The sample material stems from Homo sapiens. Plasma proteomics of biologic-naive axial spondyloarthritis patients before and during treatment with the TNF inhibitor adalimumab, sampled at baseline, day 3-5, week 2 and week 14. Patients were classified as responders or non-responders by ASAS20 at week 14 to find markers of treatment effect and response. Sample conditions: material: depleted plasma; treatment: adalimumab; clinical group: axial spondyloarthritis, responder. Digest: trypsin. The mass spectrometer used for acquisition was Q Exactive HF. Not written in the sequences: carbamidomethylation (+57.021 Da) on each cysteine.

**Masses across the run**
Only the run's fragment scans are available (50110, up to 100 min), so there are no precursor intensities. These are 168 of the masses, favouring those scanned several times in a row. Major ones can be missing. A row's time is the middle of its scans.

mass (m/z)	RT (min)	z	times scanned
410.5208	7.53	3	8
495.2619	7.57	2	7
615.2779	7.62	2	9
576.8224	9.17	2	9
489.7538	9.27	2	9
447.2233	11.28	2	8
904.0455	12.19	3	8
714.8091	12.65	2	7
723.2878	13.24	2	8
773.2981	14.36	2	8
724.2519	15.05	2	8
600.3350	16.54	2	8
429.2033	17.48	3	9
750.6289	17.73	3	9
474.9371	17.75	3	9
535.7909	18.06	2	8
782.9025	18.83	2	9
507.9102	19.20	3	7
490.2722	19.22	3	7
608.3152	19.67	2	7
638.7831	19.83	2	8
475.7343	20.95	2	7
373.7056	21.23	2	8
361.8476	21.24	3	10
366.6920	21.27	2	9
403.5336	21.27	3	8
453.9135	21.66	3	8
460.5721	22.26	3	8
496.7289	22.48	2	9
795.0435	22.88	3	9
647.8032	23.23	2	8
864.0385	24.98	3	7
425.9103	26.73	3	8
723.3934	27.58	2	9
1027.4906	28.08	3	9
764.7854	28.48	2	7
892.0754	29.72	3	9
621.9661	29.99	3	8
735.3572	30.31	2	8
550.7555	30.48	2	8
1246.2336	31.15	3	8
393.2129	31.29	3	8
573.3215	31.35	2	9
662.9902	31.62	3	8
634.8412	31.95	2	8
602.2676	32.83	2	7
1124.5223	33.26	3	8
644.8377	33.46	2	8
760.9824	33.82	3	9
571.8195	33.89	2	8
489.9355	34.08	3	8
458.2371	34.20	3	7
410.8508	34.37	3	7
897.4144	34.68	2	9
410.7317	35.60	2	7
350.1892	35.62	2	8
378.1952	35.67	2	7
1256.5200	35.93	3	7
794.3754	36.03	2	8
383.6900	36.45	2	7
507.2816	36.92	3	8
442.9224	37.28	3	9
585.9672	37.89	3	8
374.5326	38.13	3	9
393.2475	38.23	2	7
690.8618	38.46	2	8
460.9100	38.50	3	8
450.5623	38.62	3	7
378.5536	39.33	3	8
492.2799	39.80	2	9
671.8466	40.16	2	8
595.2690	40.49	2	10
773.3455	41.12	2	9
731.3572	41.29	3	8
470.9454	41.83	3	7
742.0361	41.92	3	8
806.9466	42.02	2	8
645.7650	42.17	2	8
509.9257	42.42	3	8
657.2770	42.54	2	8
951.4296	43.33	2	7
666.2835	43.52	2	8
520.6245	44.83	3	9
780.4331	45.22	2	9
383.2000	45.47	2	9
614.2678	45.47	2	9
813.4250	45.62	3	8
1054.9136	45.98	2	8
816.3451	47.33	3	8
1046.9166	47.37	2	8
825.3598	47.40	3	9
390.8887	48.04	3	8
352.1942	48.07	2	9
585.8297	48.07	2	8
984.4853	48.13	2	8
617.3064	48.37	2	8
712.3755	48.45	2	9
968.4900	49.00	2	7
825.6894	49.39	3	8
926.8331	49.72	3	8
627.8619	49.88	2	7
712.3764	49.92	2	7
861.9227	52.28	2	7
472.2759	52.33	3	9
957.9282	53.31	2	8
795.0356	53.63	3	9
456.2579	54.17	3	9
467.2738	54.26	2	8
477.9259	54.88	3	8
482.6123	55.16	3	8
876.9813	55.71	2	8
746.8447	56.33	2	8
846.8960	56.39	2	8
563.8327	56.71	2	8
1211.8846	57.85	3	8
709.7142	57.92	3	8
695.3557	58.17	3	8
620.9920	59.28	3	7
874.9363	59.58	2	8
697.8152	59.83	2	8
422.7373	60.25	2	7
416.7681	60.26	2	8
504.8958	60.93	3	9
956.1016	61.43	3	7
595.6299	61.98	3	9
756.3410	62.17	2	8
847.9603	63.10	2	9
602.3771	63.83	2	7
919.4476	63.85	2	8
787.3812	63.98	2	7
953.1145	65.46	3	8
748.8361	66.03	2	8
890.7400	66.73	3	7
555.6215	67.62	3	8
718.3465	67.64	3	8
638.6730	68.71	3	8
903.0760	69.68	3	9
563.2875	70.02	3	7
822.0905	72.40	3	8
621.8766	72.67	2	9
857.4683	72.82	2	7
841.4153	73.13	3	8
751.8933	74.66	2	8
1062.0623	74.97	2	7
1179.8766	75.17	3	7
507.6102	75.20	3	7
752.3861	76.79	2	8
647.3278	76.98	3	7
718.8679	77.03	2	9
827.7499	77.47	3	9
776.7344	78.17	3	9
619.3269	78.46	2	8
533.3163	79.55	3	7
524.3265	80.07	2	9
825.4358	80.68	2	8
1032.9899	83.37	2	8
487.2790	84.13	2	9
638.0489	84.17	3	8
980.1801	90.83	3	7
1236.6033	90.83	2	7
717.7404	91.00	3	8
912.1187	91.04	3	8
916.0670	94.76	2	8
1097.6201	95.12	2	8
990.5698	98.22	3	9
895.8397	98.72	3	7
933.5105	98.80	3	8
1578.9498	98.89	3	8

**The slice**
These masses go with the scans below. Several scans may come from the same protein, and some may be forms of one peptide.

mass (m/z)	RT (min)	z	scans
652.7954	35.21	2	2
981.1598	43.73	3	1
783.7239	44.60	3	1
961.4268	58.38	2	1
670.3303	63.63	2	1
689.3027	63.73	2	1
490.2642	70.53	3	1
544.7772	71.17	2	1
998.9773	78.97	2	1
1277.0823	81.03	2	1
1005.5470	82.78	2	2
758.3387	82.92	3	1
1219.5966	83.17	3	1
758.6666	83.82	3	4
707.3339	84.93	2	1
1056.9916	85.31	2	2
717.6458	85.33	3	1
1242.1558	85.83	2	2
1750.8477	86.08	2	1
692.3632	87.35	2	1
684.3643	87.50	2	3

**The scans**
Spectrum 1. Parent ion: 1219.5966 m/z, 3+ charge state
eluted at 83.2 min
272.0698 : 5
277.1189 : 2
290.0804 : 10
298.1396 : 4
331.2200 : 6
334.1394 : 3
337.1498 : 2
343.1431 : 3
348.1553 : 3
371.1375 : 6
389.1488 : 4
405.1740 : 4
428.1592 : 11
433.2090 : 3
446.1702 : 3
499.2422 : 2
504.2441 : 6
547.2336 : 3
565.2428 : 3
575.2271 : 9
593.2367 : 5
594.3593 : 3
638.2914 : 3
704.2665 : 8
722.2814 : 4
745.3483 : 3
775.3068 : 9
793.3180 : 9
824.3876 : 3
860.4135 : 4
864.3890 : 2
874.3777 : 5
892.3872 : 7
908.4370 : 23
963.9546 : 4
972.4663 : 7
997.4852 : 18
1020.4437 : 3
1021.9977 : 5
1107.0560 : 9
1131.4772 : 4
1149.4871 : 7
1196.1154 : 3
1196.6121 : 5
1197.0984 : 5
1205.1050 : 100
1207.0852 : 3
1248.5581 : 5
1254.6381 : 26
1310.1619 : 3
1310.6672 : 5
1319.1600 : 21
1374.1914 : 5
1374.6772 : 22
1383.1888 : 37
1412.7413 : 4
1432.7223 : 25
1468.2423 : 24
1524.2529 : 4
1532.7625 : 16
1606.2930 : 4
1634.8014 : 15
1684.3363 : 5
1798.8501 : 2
Best hit: ECVGFEAVQEVPVGLVQPASATLYDYYNPERR
Reliability: 99%
Source protein: Complement C4-A (C4A, P0C0L4) (or a close relative)
Peak annotations:
ion	m/z
b(2)-H2O	272.0698
int(FE)	277.1189
b(2)	290.0804
y(2)	331.2200
int(GFE)	334.1394
int(FEA)	348.1553
b(3)-H2O	371.1375
b(3)	389.1488
int(GFEA)	405.1740
b(4)-H2O	428.1592
int(VGFE)	433.2090
b(4)	446.1702
y(7)^2	499.2422
a(5)	565.2428
b(5)-H2O	575.2271
b(5)	593.2367
int(PVGLVQ)	594.3593
y(9)^2	638.2914
b(6)-H2O	704.2665
b(6)	722.2814
y(11)^2	745.3483
b(7)-H2O	775.3068
b(7)	793.3180
y(13)^2	824.3876
a(8)	864.3890
b(8)-H2O	874.3777
b(8)	892.3872
y(15)^2	908.4370
y(16)-NH3^2	963.9546
y(16)^2	972.4663
y(7)	997.4852
b(9)	1020.4437
y(17)^2	1021.9977
y(19)^2	1107.0560
b(10)-H2O	1131.4772
b(10)	1149.4871
y(21)-H2O^2	1196.1154
y(21)-NH3^2	1196.6121
y(21)^2	1205.1050
b(11)	1248.5581
y(22)^2	1254.6381
y(23)-H2O^2	1310.1619
y(23)-NH3^2	1310.6672
y(23)^2	1319.1600
y(24)-H2O^2	1374.1914
y(24)-NH3^2	1374.6772
y(24)^2	1383.1888
y(25)^2	1432.7223
y(26)^2	1468.2423
y(27)-NH3^2	1524.2529
y(27)^2	1532.7625
y(28)^2	1606.2930
y(29)^2	1634.8014
y(30)^2	1684.3363
y(15)-NH3	1798.8501

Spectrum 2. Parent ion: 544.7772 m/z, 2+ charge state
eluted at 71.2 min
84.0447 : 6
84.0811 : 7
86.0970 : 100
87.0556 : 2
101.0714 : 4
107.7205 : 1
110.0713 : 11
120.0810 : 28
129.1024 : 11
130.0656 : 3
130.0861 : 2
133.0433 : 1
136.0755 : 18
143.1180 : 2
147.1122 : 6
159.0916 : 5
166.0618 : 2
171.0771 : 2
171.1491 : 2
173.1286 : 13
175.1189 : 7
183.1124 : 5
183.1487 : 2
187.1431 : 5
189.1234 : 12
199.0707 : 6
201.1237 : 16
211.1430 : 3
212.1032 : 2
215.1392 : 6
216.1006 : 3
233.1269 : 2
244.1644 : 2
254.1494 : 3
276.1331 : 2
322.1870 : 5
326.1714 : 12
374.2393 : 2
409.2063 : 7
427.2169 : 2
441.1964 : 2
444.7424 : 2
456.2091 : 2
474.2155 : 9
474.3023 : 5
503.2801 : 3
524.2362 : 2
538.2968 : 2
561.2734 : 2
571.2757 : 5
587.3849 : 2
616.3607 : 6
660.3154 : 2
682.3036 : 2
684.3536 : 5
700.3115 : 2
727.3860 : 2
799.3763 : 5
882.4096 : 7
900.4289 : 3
Best hit: VTASDPLDTLG
Reliability: 99%
Source protein: Complement C4-A (C4A, P0C0L4) (or a close relative)
Peak annotations:
ion	m/z
imm L/I	86.0970
a(2)	173.1286
b(2)-H2O	183.1124
int(PL-CO)	183.1487
int(TL-CO)	187.1431
y(2)	189.1234
b(2)	201.1237
int(PL)	211.1430
int(TL)	215.1392
a(3)	244.1644
b(3)-H2O	254.1494
int(DPL)	326.1714
int(PLDT)	427.2169
int(DPLD)	441.1964
b(5)-H2O	456.2091
b(5)	474.2155
b(6)	571.2757
b(7)	684.3536
b(8)	799.3763
b(9)-H2O	882.4096
b(9)	900.4289

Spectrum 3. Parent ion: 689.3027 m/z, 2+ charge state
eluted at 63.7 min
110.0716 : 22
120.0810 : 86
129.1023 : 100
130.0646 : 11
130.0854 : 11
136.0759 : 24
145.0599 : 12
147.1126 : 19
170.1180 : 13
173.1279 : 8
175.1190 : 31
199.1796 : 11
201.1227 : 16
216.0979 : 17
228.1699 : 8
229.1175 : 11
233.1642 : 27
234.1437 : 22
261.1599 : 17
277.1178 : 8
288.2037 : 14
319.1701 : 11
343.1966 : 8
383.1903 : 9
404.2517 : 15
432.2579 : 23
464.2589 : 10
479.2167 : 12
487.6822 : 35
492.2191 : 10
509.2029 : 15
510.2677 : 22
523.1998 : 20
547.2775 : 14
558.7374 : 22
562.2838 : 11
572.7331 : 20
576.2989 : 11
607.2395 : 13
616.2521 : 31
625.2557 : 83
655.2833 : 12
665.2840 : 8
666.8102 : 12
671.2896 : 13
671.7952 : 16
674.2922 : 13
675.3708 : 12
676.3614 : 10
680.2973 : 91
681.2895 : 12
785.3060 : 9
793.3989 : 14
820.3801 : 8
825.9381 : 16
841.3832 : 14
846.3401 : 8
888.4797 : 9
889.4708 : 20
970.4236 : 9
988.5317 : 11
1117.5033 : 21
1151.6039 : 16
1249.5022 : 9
Best hit: GSFEFPVGDAVSK plus a calcium ion in place of two protons (+37.947 Da), site not determined
Reliability: 75%
Source protein: Complement C4-A (C4A, P0C0L4) (or a close relative), if the peptide is right
Peak annotations:
ion	m/z
imm F	120.0810
y(1)-H2O	129.1023
y(1)-NH3	130.0854
b(2)	145.0599
y(1)	147.1126
y(2)	234.1437
y(4)	404.2517
y(6)	576.2989
y(7)	675.3708
prec-H2O^2	680.2973

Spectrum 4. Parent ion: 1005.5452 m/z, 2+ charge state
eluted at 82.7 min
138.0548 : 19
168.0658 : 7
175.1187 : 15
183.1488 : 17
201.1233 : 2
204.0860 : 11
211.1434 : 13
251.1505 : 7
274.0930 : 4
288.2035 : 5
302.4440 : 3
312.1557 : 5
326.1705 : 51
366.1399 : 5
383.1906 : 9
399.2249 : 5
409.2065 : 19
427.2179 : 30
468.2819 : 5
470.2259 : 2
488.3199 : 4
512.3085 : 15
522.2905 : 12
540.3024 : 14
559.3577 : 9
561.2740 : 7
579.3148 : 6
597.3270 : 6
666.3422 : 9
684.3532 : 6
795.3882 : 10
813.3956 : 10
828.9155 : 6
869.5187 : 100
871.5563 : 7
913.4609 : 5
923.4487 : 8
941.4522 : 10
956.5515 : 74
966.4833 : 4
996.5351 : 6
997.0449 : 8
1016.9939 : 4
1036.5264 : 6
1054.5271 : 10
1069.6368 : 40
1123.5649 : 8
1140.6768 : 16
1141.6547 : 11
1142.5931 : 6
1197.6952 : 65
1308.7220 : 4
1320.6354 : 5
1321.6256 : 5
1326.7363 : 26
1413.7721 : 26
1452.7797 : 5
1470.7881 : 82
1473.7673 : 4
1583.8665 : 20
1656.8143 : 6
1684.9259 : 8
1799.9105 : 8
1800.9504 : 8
Best hit: PLDTLGSEGALSPGGVASLLR
Reliability: 99%
Source protein: Complement C4-A (C4A, P0C0L4) (or a close relative)
Peak annotations:
ion	m/z
y(1)	175.1187
a(2)	183.1488
int(LS)	201.1233
b(2)	211.1434
y(2)	288.2035
b(3)	326.1705
a(4)	399.2249
b(4)-H2O	409.2065
b(4)	427.2179
y(4)	488.3199
a(5)	512.3085
b(5)-H2O	522.2905
b(5)	540.3024
y(5)	559.3577
b(6)-H2O	579.3148
b(6)	597.3270
b(7)-H2O	666.3422
b(7)	684.3532
b(8)-H2O	795.3882
b(8)	813.3956
y(9)	869.5187
a(10)	913.4609
b(10)-H2O	923.4487
b(10)	941.4522
y(10)	956.5515
prec-H2O^2	996.5351
prec-NH3^2	997.0449
b(11)-H2O	1036.5264
b(11)	1054.5271
y(11)	1069.6368
b(12)-H2O	1123.5649
y(12)	1140.6768
y(13)	1197.6952
y(14)-H2O	1308.7220
y(14)	1326.7363
y(15)	1413.7721
y(16)-H2O	1452.7797
y(16)	1470.7881
y(17)	1583.8665
y(18)	1684.9259

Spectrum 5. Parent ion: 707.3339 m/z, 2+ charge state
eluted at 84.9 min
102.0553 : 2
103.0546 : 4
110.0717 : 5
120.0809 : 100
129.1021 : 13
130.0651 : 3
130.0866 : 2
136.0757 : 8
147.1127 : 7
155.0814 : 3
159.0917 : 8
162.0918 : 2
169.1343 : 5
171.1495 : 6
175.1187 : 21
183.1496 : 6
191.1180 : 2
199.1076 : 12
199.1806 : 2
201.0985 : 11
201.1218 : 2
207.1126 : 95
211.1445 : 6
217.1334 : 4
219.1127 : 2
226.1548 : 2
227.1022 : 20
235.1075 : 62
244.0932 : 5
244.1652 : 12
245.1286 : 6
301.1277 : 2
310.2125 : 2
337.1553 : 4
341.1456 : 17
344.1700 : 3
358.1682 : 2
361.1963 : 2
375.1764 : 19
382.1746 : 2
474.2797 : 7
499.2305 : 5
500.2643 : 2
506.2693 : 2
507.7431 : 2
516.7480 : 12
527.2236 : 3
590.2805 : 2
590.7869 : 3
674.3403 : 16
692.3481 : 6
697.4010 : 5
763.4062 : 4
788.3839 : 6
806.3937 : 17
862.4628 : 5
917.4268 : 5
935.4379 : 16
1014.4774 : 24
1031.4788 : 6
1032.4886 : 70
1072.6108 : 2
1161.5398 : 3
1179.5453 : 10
Best hit: SFFPENW(diox)LWR
Reliability: 90%
Source protein: Complement C4-A (C4A, P0C0L4) (or a close relative)
Peak annotations:
ion	m/z
imm E	102.0553
imm F	120.0809
imm W	159.0917
y(1)	175.1187
int(PE-CO)	199.1076
a(2)	207.1126
int(FP-CO)	217.1334
int(PE)	227.1022
b(2)	235.1075
int(EN)	244.0932
int(FP)	245.1286
int(PEN)	341.1456
y(2)-NH3	344.1700
y(2)	361.1963
b(3)	382.1746
y(3)	474.2797
y(7)-H2O^2	507.7431
y(7)^2	516.7480
y(8)^2	590.2805
y(8)^2 isotope	590.7869
y(4)-H2O	674.3403
y(4)	692.3481
y(5)	806.3937
y(6)-H2O	917.4268
y(6)	935.4379
y(7)-H2O	1014.4774
y(7)	1032.4886
y(8)-H2O	1161.5398
y(8)	1179.5453

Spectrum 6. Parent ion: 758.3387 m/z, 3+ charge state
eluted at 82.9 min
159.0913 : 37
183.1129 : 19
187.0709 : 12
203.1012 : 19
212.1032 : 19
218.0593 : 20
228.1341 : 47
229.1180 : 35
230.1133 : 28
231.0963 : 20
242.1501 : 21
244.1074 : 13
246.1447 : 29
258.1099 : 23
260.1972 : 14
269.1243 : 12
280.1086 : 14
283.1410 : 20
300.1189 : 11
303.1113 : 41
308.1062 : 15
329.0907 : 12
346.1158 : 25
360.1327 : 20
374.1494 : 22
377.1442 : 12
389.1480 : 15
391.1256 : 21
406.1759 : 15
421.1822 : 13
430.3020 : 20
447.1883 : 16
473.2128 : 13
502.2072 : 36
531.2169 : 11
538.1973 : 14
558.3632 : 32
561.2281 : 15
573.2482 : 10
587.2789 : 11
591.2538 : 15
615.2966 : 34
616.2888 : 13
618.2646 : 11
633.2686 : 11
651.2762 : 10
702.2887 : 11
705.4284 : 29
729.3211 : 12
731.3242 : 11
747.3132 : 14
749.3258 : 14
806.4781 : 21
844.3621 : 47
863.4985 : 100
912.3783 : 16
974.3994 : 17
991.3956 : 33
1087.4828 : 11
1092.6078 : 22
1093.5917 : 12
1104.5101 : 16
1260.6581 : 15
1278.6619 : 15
Best hit: AACAQLNDFLQEYGTQGCQV
Reliability: 99%
Source protein: Complement C4-A (C4A, P0C0L4) (or a close relative)
Peak annotations:
ion	m/z
y(2)-H2O	228.1341
y(2)-NH3	229.1180
y(2)	246.1447
b(3)	303.1113
int(QGC)	346.1158
int(CAQ)	360.1327
b(4)	374.1494
int(NDF)	377.1442
y(3)-NH3	389.1480
y(3)	406.1759
b(5)	502.2072
y(5)	591.2538
b(6)	615.2966
y(7)	749.3258
b(8)	844.3621
y(8)	912.3783
b(9)-NH3	974.3994
b(10)-NH3	1087.4828
b(10)	1104.5101

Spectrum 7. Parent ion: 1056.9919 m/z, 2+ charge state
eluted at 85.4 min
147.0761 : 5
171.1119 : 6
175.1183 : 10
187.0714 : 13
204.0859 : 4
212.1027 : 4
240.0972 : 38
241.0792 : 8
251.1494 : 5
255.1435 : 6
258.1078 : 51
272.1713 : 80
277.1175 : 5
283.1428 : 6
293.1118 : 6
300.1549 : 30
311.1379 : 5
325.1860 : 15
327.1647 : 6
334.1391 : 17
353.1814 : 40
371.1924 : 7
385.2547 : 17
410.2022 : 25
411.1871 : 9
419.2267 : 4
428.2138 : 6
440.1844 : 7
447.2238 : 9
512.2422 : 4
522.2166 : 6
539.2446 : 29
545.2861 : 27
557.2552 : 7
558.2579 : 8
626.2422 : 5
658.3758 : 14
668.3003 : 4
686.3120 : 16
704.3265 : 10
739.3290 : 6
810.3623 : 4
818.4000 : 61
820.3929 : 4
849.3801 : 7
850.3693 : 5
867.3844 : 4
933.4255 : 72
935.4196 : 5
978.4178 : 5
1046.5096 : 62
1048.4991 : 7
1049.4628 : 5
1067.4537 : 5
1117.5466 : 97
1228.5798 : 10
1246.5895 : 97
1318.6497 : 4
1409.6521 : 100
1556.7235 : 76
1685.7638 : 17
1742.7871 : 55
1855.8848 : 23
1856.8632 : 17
Best hit: EQLGEFYEALDCLCIPR
Reliability: 99%
Source protein: Alpha-1-acid glycoprotein 2 (ORM2, P19652)
Peak annotations:
ion	m/z
int(LG)	171.1119
y(1)	175.1183
int(GE)	187.0714
b(2)-H2O	240.0972
b(2)-NH3	241.0792
y(2)-NH3	255.1435
b(2)	258.1078
y(2)	272.1713
int(EF)	277.1175
int(FY-CO)	283.1428
int(YE)	293.1118
int(LGE)	300.1549
int(FY)	311.1379
int(GEF)	334.1391
b(3)-H2O	353.1814
b(3)	371.1924
y(3)	385.2547
b(4)-H2O	410.2022
b(4)-NH3	411.1871
b(4)	428.2138
int(EFY)	440.1844
int(LGEF)	447.2238
b(5)-H2O	539.2446
y(4)	545.2861
b(5)	557.2552
y(5)	658.3758
b(6)-H2O	686.3120
b(6)	704.3265
y(6)	818.4000
b(7)-H2O	849.3801
b(7)	867.3844
y(7)	933.4255
b(8)-H2O	978.4178
y(8)	1046.5096
b(9)-H2O	1049.4628
y(9)	1117.5466
y(10)-H2O	1228.5798
y(10)	1246.5895
y(11)	1409.6521
y(12)	1556.7235
y(13)	1685.7638
y(14)	1742.7871
y(15)	1855.8848

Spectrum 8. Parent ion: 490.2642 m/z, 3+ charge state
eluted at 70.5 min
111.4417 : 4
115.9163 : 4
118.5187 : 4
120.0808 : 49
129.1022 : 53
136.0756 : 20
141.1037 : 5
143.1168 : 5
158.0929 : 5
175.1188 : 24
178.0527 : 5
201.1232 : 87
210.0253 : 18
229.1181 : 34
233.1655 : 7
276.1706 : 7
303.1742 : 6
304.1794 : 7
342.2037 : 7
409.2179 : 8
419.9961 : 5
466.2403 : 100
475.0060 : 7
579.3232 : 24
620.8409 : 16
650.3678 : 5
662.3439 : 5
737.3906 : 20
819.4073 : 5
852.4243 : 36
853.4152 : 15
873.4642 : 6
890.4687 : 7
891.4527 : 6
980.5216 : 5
Best hit: DLLFKDSAIGFSR
Reliability: 99%
Source protein: Lactotransferrin (LTF, P02788)
Peak annotations:
ion	m/z
imm F	120.0808
y(1)-NH3	158.0929
y(1)	175.1188
a(2)	201.1232
b(2)	229.1181
int(FK)	276.1706
b(3)	342.2037
y(3)	409.2179
y(4)	466.2403
y(5)	579.3232
y(11)^2	620.8409
y(6)	650.3678
y(7)	737.3906
y(8)	852.4243
b(8)	890.4687
y(9)	980.5216

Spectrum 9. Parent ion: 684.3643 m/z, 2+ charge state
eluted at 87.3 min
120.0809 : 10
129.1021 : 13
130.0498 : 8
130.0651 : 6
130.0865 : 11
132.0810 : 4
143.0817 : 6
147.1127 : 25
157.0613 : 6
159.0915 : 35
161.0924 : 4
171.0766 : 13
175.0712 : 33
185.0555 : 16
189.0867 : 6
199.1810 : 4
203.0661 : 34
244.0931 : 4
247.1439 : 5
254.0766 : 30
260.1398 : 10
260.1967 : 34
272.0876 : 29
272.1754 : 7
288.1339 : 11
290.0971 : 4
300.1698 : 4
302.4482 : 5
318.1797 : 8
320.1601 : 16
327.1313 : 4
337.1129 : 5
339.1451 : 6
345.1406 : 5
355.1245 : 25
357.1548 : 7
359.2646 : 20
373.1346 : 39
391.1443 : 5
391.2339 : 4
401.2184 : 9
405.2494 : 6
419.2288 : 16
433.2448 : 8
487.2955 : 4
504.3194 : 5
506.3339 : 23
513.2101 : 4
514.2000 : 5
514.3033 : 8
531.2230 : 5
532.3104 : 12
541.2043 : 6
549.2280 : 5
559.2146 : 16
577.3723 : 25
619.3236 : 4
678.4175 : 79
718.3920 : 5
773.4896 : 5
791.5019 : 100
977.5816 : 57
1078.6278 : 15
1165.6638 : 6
Best hit: DSSTWLTAFVLK
Reliability: 99%
Source protein: Complement C4-A (C4A, P0C0L4)
Peak annotations:
ion	m/z
imm F	120.0809
y(1)-H2O	129.1021
y(1)-NH3	130.0865
y(1)	147.1127
imm W	159.0915
int(ST-CO)	161.0924
int(ST-H2O)	171.0766
a(2)	175.0712
b(2)-H2O	185.0555
int(ST)	189.0867
b(2)	203.0661
int(FV)	247.1439
int(TW-CO)	260.1398
y(2)	260.1967
b(3)-H2O	272.0876
int(WL-CO)	272.1754
int(TW)	288.1339
b(3)	290.0971
int(WL)	300.1698
int(AFV)	318.1797
int(TAF)	320.1601
y(3)	359.2646
b(4)-H2O	373.1346
b(4)	391.1443
int(TWL)	401.2184
int(TAFV)	419.2288
int(LTAF)	433.2448
y(4)	506.3339
b(5)-H2O	559.2146
y(5)	577.3723
y(6)	678.4175
y(7)-H2O	773.4896
y(7)	791.5019
y(8)	977.5816
y(9)	1078.6278
y(10)	1165.6638

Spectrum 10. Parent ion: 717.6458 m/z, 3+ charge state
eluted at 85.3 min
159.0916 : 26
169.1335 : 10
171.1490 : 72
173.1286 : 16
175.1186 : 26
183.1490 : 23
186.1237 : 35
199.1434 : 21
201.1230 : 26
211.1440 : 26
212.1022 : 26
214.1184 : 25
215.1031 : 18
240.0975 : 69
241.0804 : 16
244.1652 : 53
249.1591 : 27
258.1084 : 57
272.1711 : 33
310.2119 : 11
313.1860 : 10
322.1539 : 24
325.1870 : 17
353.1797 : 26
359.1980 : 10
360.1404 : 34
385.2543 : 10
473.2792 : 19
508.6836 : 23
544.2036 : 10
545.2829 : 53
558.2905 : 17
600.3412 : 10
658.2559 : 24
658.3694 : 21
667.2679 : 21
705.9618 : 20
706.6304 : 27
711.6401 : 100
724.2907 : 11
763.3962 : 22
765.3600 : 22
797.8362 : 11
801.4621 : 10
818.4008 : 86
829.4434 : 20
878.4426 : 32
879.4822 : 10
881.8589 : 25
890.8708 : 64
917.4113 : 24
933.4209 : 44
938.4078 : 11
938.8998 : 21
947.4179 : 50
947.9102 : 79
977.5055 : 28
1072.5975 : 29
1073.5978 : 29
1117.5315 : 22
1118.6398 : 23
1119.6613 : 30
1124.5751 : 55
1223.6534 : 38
Against scan 7, this peptide measures about 37.95 Da heavier. The peaks in common include that scan's y(1), y(2), y(3), y(4), y(5), y(6), y(7) and y(9).
Best hit: EQLGEFYEALDCLCIPR plus a calcium ion in place of two protons (+37.947 Da), site not determined
Reliability: 90%
Source protein: Alpha-1-acid glycoprotein 2 (ORM2, P19652)
Peak annotations:
ion	m/z
y(1)	175.1186
b(2)-H2O	240.0975
b(2)-NH3	241.0804
b(2)	258.1084
y(2)	272.1711
b(3)-H2O	353.1797
y(3)	385.2543
y(4)	545.2829
y(5)	658.3694
prec-H2O^3	711.6401
y(12)^2	797.8362
y(6)	818.4008
y(14)-H2O^2	881.8589
y(14)^2	890.8708
y(7)	933.4209
y(15)-H2O^2	938.4078
y(15)-NH3^2	938.8998
y(15)^2	947.4179
y(9)	1117.5315

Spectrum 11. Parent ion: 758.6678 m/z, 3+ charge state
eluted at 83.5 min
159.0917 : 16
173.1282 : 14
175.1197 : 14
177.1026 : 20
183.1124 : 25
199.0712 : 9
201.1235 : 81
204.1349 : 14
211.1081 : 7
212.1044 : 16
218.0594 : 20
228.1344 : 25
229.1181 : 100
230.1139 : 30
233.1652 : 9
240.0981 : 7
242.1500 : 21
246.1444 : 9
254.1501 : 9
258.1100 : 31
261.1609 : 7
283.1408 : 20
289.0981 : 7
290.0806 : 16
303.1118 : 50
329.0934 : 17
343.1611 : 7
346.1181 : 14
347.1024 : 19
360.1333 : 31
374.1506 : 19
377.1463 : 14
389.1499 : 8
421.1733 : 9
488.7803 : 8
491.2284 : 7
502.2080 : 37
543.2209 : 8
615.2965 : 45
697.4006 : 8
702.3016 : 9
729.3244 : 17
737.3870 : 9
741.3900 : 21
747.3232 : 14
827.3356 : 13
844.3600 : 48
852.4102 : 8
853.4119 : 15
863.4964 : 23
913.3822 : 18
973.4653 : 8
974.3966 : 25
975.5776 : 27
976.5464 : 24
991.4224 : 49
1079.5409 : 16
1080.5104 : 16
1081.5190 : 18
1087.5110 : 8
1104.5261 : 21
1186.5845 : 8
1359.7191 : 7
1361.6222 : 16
Compared with scan 6, this peptide measures about 0.99 Da heavier. The peaks in common include that scan's b(3), b(4), b(5), b(6), b(8), b(10) and y(2). Moved by the same mass: scan 6's y(8) to 913.3822.
Best hit: AACAQLNDFLQEYGTQ(deam)GCQV
Reliability: 60%
Alternatives: AACAQLNDFLQEYGTQGCQV at M+1 35%
Source protein: Complement C4-A (C4A, P0C0L4) (or a close relative)
Peak annotations, taking the likeliest candidate:
ion	m/z
y(2)-H2O	228.1344
y(2)-NH3	229.1181
y(2)	246.1444
b(3)	303.1118
int(LND)	343.1611
int(GCQ)	346.1181
int(Q(deam)GC)	347.1024
int(CAQ)	360.1333
b(4)	374.1506
int(NDF)	377.1463
y(3)-NH3	389.1499
int(QEY)	421.1733
b(5)	502.2080
b(6)	615.2965
b(7)	729.3244
b(8)-NH3	827.3356
b(8)	844.3600
y(8)	913.3822
b(9)-NH3	974.3966
b(9)	991.4224
b(10)	1104.5261
b(12)	1361.6222

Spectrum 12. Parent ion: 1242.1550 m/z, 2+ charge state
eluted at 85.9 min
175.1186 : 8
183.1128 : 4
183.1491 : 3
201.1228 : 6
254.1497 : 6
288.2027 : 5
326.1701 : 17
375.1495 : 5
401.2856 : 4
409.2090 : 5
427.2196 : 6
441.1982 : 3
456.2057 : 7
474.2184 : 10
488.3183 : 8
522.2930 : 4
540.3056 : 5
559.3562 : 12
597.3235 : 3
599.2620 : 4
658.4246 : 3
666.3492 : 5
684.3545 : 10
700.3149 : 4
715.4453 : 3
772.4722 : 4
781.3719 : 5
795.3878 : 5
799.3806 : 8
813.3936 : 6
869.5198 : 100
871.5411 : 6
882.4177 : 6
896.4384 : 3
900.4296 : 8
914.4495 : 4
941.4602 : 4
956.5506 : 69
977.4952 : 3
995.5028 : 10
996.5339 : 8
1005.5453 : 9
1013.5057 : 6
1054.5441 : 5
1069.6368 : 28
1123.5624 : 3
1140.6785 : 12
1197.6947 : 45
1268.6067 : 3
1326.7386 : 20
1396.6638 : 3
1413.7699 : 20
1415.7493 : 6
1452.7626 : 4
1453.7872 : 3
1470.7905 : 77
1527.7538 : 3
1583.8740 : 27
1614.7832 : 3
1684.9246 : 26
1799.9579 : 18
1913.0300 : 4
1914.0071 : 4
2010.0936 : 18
Relative to scan 4, this peptide measures about 473.22 Da heavier. The peaks in common include scan 4's y(11), y(12), y(13), y(14), y(15), y(16), y(17) and y(18). Moved by the same mass: that scan's b(2) to 684.3545 (b(7) here), b(3) to 799.3806 (b(8) here), b(4) to 900.4296 (b(9) here), b(5) to 1013.5057 (b(10) here), b(11) to 1527.7538 (b(16) here).
Best hit: VTASDPLDTLGSEGALSPGGVASLLR
Reliability: 99%
Source protein: Complement C4-A (C4A, P0C0L4) (or a close relative)
Peak annotations:
ion	m/z
y(1)	175.1186
b(2)-H2O	183.1128
b(2)	201.1228
b(3)-H2O	254.1497
y(2)	288.2027
int(DPL)	326.1701
int(TASD)	375.1495
y(3)	401.2856
int(PLDT)	427.2196
int(DPLD)	441.1982
b(5)-H2O	456.2057
b(5)	474.2184
y(4)	488.3183
int(PLDTL)	540.3056
y(5)	559.3562
int(PLDTLG)	597.3235
y(6)	658.4246
b(7)-H2O	666.3492
b(7)	684.3545
y(7)	715.4453
y(8)	772.4722
b(8)-H2O	781.3719
b(8)	799.3806
y(9)	869.5198
b(9)-H2O	882.4177
b(9)	900.4296
y(10)	956.5506
b(10)-H2O	995.5028
y(21)-H2O^2	996.5339
y(21)^2	1005.5453
b(10)	1013.5057
y(22)-NH3^2	1054.5441
y(11)	1069.6368
y(12)	1140.6785
y(13)	1197.6947
b(13)-H2O	1268.6067
y(14)	1326.7386
b(15)-H2O	1396.6638
y(15)	1413.7699
y(16)	1470.7905
b(16)	1527.7538
y(17)	1583.8740
b(17)	1614.7832
y(18)	1684.9246
y(19)	1799.9579
y(20)	1913.0300
y(21)	2010.0936

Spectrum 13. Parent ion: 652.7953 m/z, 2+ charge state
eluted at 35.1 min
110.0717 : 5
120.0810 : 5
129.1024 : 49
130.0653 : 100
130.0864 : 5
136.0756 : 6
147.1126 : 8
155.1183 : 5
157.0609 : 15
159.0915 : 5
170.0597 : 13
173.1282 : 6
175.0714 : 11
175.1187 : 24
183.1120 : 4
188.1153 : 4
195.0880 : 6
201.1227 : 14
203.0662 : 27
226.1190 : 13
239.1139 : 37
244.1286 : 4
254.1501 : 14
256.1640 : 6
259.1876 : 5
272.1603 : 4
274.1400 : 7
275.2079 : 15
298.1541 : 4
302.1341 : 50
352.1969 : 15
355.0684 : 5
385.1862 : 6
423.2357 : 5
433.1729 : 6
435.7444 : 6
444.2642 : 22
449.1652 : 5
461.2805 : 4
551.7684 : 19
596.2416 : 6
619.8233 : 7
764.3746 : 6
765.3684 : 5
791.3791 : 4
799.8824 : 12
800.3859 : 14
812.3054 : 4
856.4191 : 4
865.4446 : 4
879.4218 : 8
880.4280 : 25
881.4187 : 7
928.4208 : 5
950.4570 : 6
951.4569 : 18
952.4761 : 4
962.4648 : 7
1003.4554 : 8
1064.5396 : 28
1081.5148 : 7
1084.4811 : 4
Best hit: SDVM(ox)YTDW(ox)KK
Reliability: 40%
Source protein: Alpha-1-acid glycoprotein 2 (ORM2, P19652), if the peptide is right
Peak annotations:
ion	m/z
y(1)-H2O	129.1024
y(1)-NH3	130.0864
imm Y	136.0756
y(1)	147.1126
imm W	159.0915
a(2)	175.0714
b(2)	203.0662
a(3)	274.1400
y(2)	275.2079
b(3)	302.1341
b(4)	449.1652
y(8)^2	551.7684
y(6)	856.4191
y(7)	1003.4554

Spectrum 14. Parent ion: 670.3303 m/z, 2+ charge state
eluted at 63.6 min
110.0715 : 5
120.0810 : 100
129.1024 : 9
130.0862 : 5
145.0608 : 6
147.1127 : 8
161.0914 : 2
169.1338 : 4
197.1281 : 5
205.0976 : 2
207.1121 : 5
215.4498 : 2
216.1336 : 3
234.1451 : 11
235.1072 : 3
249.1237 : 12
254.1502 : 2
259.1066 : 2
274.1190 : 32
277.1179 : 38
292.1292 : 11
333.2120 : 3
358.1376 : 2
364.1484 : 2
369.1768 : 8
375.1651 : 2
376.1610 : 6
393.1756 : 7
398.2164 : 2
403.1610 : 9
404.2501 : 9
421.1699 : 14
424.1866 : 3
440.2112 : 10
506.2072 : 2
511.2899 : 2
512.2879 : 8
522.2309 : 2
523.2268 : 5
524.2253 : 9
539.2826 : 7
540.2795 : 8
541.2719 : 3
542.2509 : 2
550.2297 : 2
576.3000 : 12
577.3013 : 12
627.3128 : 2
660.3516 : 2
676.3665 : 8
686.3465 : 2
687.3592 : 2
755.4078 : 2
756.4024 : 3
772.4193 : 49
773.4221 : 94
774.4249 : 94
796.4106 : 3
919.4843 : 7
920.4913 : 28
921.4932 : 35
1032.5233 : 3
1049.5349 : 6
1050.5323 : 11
Best hit: GSFEFPVGDAVSK
Reliability: 99%
Source protein: Complement C4-A (C4A, P0C0L4) (or a close relative)
Peak annotations:
ion	m/z
imm F	120.0810
y(1)-H2O	129.1024
y(1)-NH3	130.0862
b(2)	145.0608
y(1)	147.1127
y(2)-H2O	216.1336
y(2)	234.1451
int(PVG)	254.1502
b(3)-H2O	274.1190
b(3)	292.1292
y(3)	333.2120
int(SFE)	364.1484
int(PVGD)	369.1768
a(4)	393.1756
b(4)-H2O	403.1610
y(4)	404.2501
b(4)	421.1699
int(FEF)	424.1866
int(PVGDA)	440.2112
int(PVGDAV)	539.2826
b(5)-H2O	550.2297
y(6)	576.3000
y(8)	772.4193
y(9)	919.4843

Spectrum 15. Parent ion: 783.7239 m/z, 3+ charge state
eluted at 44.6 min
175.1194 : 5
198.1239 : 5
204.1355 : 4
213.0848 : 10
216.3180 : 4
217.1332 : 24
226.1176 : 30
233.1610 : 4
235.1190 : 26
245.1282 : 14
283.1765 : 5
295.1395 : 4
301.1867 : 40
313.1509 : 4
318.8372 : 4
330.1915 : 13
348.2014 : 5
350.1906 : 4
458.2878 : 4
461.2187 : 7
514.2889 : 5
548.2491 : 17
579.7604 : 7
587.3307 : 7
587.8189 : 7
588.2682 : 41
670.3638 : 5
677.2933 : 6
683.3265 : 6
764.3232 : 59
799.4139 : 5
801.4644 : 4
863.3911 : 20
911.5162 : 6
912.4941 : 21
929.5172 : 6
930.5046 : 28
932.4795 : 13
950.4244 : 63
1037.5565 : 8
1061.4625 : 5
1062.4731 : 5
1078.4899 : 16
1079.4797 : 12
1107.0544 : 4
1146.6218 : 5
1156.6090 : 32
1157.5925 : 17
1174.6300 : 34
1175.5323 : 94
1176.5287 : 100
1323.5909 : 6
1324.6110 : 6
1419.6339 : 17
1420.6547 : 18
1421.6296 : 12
Best hit: AGDKENIFNADHFPLWYRR
Reliability: 60%
Source protein: Voltage-dependent calcium channel subunit alpha-2/delta-3 (CACNA2D3, Q8IZS8), if the peptide is right
Peak annotations:
ion	m/z
y(1)	175.1194
b(11)-NH3^2	579.7604
y(8)^2	587.8189
b(11)^2	588.2682
y(7)	1037.5565
y(8)-NH3	1157.5925
y(8)	1174.6300
b(11)	1175.5323
b(11) isotope	1176.5287

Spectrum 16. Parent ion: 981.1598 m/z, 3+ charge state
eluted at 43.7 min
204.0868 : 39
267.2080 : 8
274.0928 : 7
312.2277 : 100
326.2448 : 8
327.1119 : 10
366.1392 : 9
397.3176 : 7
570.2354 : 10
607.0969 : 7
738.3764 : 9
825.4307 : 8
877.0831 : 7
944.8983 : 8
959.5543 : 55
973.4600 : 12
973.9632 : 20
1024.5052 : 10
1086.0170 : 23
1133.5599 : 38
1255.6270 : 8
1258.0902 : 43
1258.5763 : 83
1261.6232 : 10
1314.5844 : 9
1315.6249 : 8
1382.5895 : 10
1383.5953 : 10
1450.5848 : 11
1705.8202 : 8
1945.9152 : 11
Best hit: unassigned

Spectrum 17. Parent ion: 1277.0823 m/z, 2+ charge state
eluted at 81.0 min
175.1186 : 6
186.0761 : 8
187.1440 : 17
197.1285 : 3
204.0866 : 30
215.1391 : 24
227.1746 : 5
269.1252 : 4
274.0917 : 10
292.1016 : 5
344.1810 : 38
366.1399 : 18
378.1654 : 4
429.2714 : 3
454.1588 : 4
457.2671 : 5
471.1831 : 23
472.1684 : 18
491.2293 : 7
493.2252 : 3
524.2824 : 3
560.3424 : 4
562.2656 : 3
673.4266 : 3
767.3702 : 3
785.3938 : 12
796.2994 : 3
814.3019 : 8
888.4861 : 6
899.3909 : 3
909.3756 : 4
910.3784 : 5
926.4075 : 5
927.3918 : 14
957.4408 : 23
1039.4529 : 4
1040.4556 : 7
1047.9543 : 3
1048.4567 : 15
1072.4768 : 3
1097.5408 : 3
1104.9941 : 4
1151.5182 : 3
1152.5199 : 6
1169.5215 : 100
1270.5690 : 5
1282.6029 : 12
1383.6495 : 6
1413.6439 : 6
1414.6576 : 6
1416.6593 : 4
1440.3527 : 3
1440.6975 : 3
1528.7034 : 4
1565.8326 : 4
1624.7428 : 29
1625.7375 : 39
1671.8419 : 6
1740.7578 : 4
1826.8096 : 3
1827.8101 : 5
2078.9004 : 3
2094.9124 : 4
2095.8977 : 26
Best hit: TLEIPGNSDPN(deam)MIPDGDFNSYVR at M+1
Reliability: 90%
Source protein: Complement C4-A (C4A, P0C0L4) (or a close relative)
Peak annotations:
ion	m/z
y(1)	175.1186
a(2)	187.1440
b(2)-H2O	197.1285
b(2)	215.1391
int(PGN)	269.1252
b(3)	344.1810
a(4)	429.2714
b(4)	457.2671
int(PGNSD)	471.1831
y(4)	524.2824
y(6)	785.3938
y(8)	957.4408
y(19)-H2O^2	1039.4529
y(19)^2	1048.4567
y(9)	1072.4768
y(20)^2	1104.9941
y(10)-H2O	1151.5182
y(10)-H2O isotope	1152.5199
y(10)	1169.5215
b(12)	1270.5690
y(11)	1282.6029
b(13)	1383.6495
y(12)	1413.6439
y(12) isotope	1414.6576
y(14)	1625.7375
y(15)	1740.7578
y(16)	1827.8101
y(19)-NH3	2078.9004
y(19)	2095.8977

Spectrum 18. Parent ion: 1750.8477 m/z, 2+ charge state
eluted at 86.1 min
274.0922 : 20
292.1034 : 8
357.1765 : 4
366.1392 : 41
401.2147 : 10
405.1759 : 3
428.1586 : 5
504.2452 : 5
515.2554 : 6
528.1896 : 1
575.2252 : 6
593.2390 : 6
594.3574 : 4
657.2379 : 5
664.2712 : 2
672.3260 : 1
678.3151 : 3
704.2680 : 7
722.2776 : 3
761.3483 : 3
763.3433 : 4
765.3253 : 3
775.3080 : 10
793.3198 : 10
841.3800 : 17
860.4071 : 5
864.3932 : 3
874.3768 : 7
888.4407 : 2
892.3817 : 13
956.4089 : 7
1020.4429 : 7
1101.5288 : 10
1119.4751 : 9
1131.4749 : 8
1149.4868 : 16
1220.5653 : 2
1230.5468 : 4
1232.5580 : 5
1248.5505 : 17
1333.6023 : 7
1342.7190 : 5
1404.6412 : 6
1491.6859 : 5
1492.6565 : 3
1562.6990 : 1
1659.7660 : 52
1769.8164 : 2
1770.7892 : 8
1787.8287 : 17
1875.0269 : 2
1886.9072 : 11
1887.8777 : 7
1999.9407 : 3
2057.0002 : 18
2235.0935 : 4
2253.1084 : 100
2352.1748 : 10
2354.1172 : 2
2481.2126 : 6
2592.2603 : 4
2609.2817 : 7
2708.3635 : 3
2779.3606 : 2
Compared with scan 1, this peptide measures about 156.09 Da lighter. Recurring here: scan 1's b(5), b(6), b(7), b(8), b(9), b(10) and b(11). Shifted by that mass: scan 1's y(7) to 841.3800 (y(6) here).
Best hit: ECVGFEAVQEVPVGLVQPASATLYDYYNPER
Reliability: 90%
Source protein: Complement C4-A (C4A, P0C0L4) (or a close relative)
Peak annotations:
ion	m/z
int(VQE)	357.1765
y(3)	401.2147
int(GFEA)	405.1759
b(4)-H2O	428.1586
y(4)	515.2554
b(5)-H2O	575.2252
b(5)	593.2390
int(PVGLVQ)	594.3574
y(5)	678.3151
b(6)-H2O	704.2680
b(6)	722.2776
a(7)	765.3253
b(7)-H2O	775.3080
b(7)	793.3198
y(6)	841.3800
a(8)	864.3932
b(8)-H2O	874.3768
b(8)	892.3817
y(7)	956.4089
b(9)	1020.4429
y(8)	1119.4751
b(10)-H2O	1131.4749
b(10)	1149.4868
a(11)	1220.5653
b(11)-H2O	1230.5468
y(9)	1232.5580
b(11)	1248.5505
y(10)	1333.6023
y(11)	1404.6412
y(12)	1491.6859
y(13)	1562.6990
y(14)	1659.7660
y(15)-H2O	1769.8164
y(15)-NH3	1770.7892
y(15)	1787.8287
y(16)	1886.9072
y(17)	1999.9407
y(18)	2057.0002
y(20)-H2O	2235.0935
y(20)	2253.1084
y(21)	2352.1748
y(22)	2481.2126
y(23)-NH3	2592.2603
y(23)	2609.2817
y(24)	2708.3635
y(25)	2779.3606

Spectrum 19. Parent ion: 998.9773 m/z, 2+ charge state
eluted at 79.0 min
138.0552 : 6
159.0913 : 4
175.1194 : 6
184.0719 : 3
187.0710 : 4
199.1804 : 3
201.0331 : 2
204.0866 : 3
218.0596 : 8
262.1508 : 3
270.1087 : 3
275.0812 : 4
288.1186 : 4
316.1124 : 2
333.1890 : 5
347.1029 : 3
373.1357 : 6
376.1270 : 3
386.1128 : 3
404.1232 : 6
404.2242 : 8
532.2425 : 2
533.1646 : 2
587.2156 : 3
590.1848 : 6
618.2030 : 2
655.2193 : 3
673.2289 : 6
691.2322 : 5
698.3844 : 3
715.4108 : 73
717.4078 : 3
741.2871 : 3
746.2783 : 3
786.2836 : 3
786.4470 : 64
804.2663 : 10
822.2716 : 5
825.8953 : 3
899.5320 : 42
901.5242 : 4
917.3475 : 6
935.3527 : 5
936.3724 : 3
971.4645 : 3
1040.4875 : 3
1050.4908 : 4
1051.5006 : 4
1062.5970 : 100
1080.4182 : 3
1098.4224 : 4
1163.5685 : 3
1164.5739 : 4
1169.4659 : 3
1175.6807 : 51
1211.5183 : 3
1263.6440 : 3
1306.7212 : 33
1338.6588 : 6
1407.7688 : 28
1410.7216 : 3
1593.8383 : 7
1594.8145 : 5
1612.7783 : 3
Best hit: not identified

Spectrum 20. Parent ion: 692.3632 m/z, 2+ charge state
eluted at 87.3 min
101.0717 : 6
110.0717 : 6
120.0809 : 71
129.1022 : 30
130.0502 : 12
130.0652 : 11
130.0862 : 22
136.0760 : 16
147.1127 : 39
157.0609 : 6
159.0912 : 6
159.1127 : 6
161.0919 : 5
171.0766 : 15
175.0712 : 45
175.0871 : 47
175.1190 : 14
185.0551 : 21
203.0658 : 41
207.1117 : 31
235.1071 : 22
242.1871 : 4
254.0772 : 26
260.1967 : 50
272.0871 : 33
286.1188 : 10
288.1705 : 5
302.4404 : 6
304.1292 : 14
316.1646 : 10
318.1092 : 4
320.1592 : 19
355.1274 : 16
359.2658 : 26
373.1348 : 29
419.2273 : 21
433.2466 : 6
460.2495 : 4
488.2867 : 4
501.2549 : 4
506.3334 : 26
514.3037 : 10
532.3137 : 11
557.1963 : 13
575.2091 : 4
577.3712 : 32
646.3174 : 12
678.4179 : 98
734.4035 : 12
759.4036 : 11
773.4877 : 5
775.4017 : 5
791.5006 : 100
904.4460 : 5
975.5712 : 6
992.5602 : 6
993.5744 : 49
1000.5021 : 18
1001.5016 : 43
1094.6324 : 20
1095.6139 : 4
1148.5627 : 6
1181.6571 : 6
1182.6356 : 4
Against scan 9, this peptide measures about 16.00 Da heavier. Shared peaks include scan 9's b(2), y(1), y(2), y(3), y(4), y(5), y(6) and y(7). Shifted by that mass: scan 9's y(8) to 993.5744, y(9) to 1094.6324, y(10) to 1181.6571.
Best hit: DSSTW(ox)LTAFVLK
Reliability: 90%
Source protein: Complement C4-A (C4A, P0C0L4)
Peak annotations:
ion	m/z
imm F	120.0809
y(1)-H2O	129.1022
y(1)-NH3	130.0862
y(1)	147.1127
imm W	159.0912
a(2)	175.0712
b(2)-H2O	185.0551
b(2)	203.0658
y(2)-H2O	242.1871
y(2)	260.1967
b(3)-H2O	272.0871
int(TW(ox)-H2O)	286.1188
int(W(ox)L-CO)	288.1705
int(TW(ox))	304.1292
int(W(ox)L)	316.1646
int(TAF)	320.1592
y(3)	359.2658
b(4)-H2O	373.1348
int(TAFV)	419.2273
int(LTAF)	433.2466
y(8)-H2O^2	488.2867
y(4)	506.3334
b(5)-H2O	575.2091
y(5)	577.3712
y(6)	678.4179
y(7)-H2O	773.4877
y(7)	791.5006
y(8)-H2O	975.5712
y(8)	993.5744
y(9)	1094.6324
y(10)	1181.6571

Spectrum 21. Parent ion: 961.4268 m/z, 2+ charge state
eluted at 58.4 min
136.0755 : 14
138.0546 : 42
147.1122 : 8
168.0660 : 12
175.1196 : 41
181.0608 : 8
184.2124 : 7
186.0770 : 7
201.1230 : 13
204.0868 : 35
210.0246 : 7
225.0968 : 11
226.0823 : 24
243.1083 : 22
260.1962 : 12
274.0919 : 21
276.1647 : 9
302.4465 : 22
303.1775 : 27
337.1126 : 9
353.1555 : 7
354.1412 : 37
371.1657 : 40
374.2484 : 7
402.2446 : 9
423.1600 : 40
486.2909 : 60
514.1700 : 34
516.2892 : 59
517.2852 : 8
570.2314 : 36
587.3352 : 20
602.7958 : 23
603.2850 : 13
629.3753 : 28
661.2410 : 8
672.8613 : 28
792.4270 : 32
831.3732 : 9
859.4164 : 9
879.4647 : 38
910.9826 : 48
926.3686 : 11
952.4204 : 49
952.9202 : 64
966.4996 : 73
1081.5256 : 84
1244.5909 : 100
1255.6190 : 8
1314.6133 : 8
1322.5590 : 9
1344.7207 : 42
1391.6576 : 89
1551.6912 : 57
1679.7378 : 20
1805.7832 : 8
Best hit: QNQCFYN(deam)SSYLNVQR
Reliability: 99%
Source protein: Alpha-1-acid glycoprotein 2 (ORM2, P19652)
Peak annotations:
ion	m/z
imm Y	136.0755
y(1)	175.1196
b(2)-H2O	225.0968
b(2)-NH3	226.0823
b(2)	243.1083
y(2)	303.1775
b(3)-H2O	353.1555
b(3)-NH3	354.1412
b(3)	371.1657
y(3)	402.2446
b(4)-NH3	514.1700
y(4)	516.2892
y(5)	629.3753
b(5)-NH3	661.2410
y(6)	792.4270
y(13)-H2O^2	831.3732
y(7)	879.4647
prec-H2O^2	952.4204
prec-NH3^2	952.9202
y(8)	966.4996
y(9)	1081.5256
y(10)	1244.5909
y(11)	1391.6576
y(12)	1551.6912
y(13)	1679.7378

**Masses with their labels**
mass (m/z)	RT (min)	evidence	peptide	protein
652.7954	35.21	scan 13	SDVM(ox)YTDW(ox)KK (only a guess)	ORM2, if the peptide is right
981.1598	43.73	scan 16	unknown	-
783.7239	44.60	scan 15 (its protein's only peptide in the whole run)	AGDKENIFNADHFPLWYRR (uncertain)	CACNA2D3, if the peptide is right (rests on one peptide)
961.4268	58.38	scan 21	QNQCFYN(deam)SSYLNVQR	ORM2
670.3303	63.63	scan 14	GSFEFPVGDAVSK	C4A (or a close relative)
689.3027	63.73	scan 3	GSFEFPVGDAVSK plus a calcium ion in place of two protons (+37.947 Da), site not determined (uncertain)	C4A (or a close relative), if the peptide is right
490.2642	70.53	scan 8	DLLFKDSAIGFSR	LTF
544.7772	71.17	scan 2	VTASDPLDTLG	C4A (or a close relative)
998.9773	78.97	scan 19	unknown	-
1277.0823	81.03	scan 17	TLEIPGNSDPN(deam)MIPDGDFNSYVR at M+1	C4A (or a close relative)
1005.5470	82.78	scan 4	PLDTLGSEGALSPGGVASLLR	C4A (or a close relative)
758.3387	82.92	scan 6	AACAQLNDFLQEYGTQGCQV	C4A (or a close relative)
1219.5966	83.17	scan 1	ECVGFEAVQEVPVGLVQPASATLYDYYNPERR	C4A (or a close relative)
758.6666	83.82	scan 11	AACAQLNDFLQEYGTQ(deam)GCQV (uncertain)	C4A (or a close relative)
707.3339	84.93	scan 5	SFFPENW(diox)LWR	C4A (or a close relative)
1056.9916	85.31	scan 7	EQLGEFYEALDCLCIPR	ORM2
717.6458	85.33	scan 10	EQLGEFYEALDCLCIPR plus a calcium ion in place of two protons (+37.947 Da), site not determined	ORM2
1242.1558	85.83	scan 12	VTASDPLDTLGSEGALSPGGVASLLR	C4A (or a close relative)
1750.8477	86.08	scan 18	ECVGFEAVQEVPVGLVQPASATLYDYYNPER	C4A (or a close relative)
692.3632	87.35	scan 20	DSSTW(ox)LTAFVLK	C4A
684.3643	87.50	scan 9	DSSTWLTAFVLK	C4A

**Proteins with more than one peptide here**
- Scans 1, 2, 4, 5, 6, 9, 11, 12, 14, 17, 18 and 20: 10 peptides of Complement C4-A (C4A, P0C0L4). These scans cover residues 776-785, 917-929, 957-1005, 1073-1084, 1534-1565 and 1725-1744 of its 1744 residues. 9 of the peptides could also come from a close relative. Scan 3 may belong here too.
- Scans 7, 10 and 21: 2 peptides of Alpha-1-acid glycoprotein 2 (ORM2, P19652). These scans cover residues 87-101 and 154-170 of its 201 residues. Scan 13 may belong here too.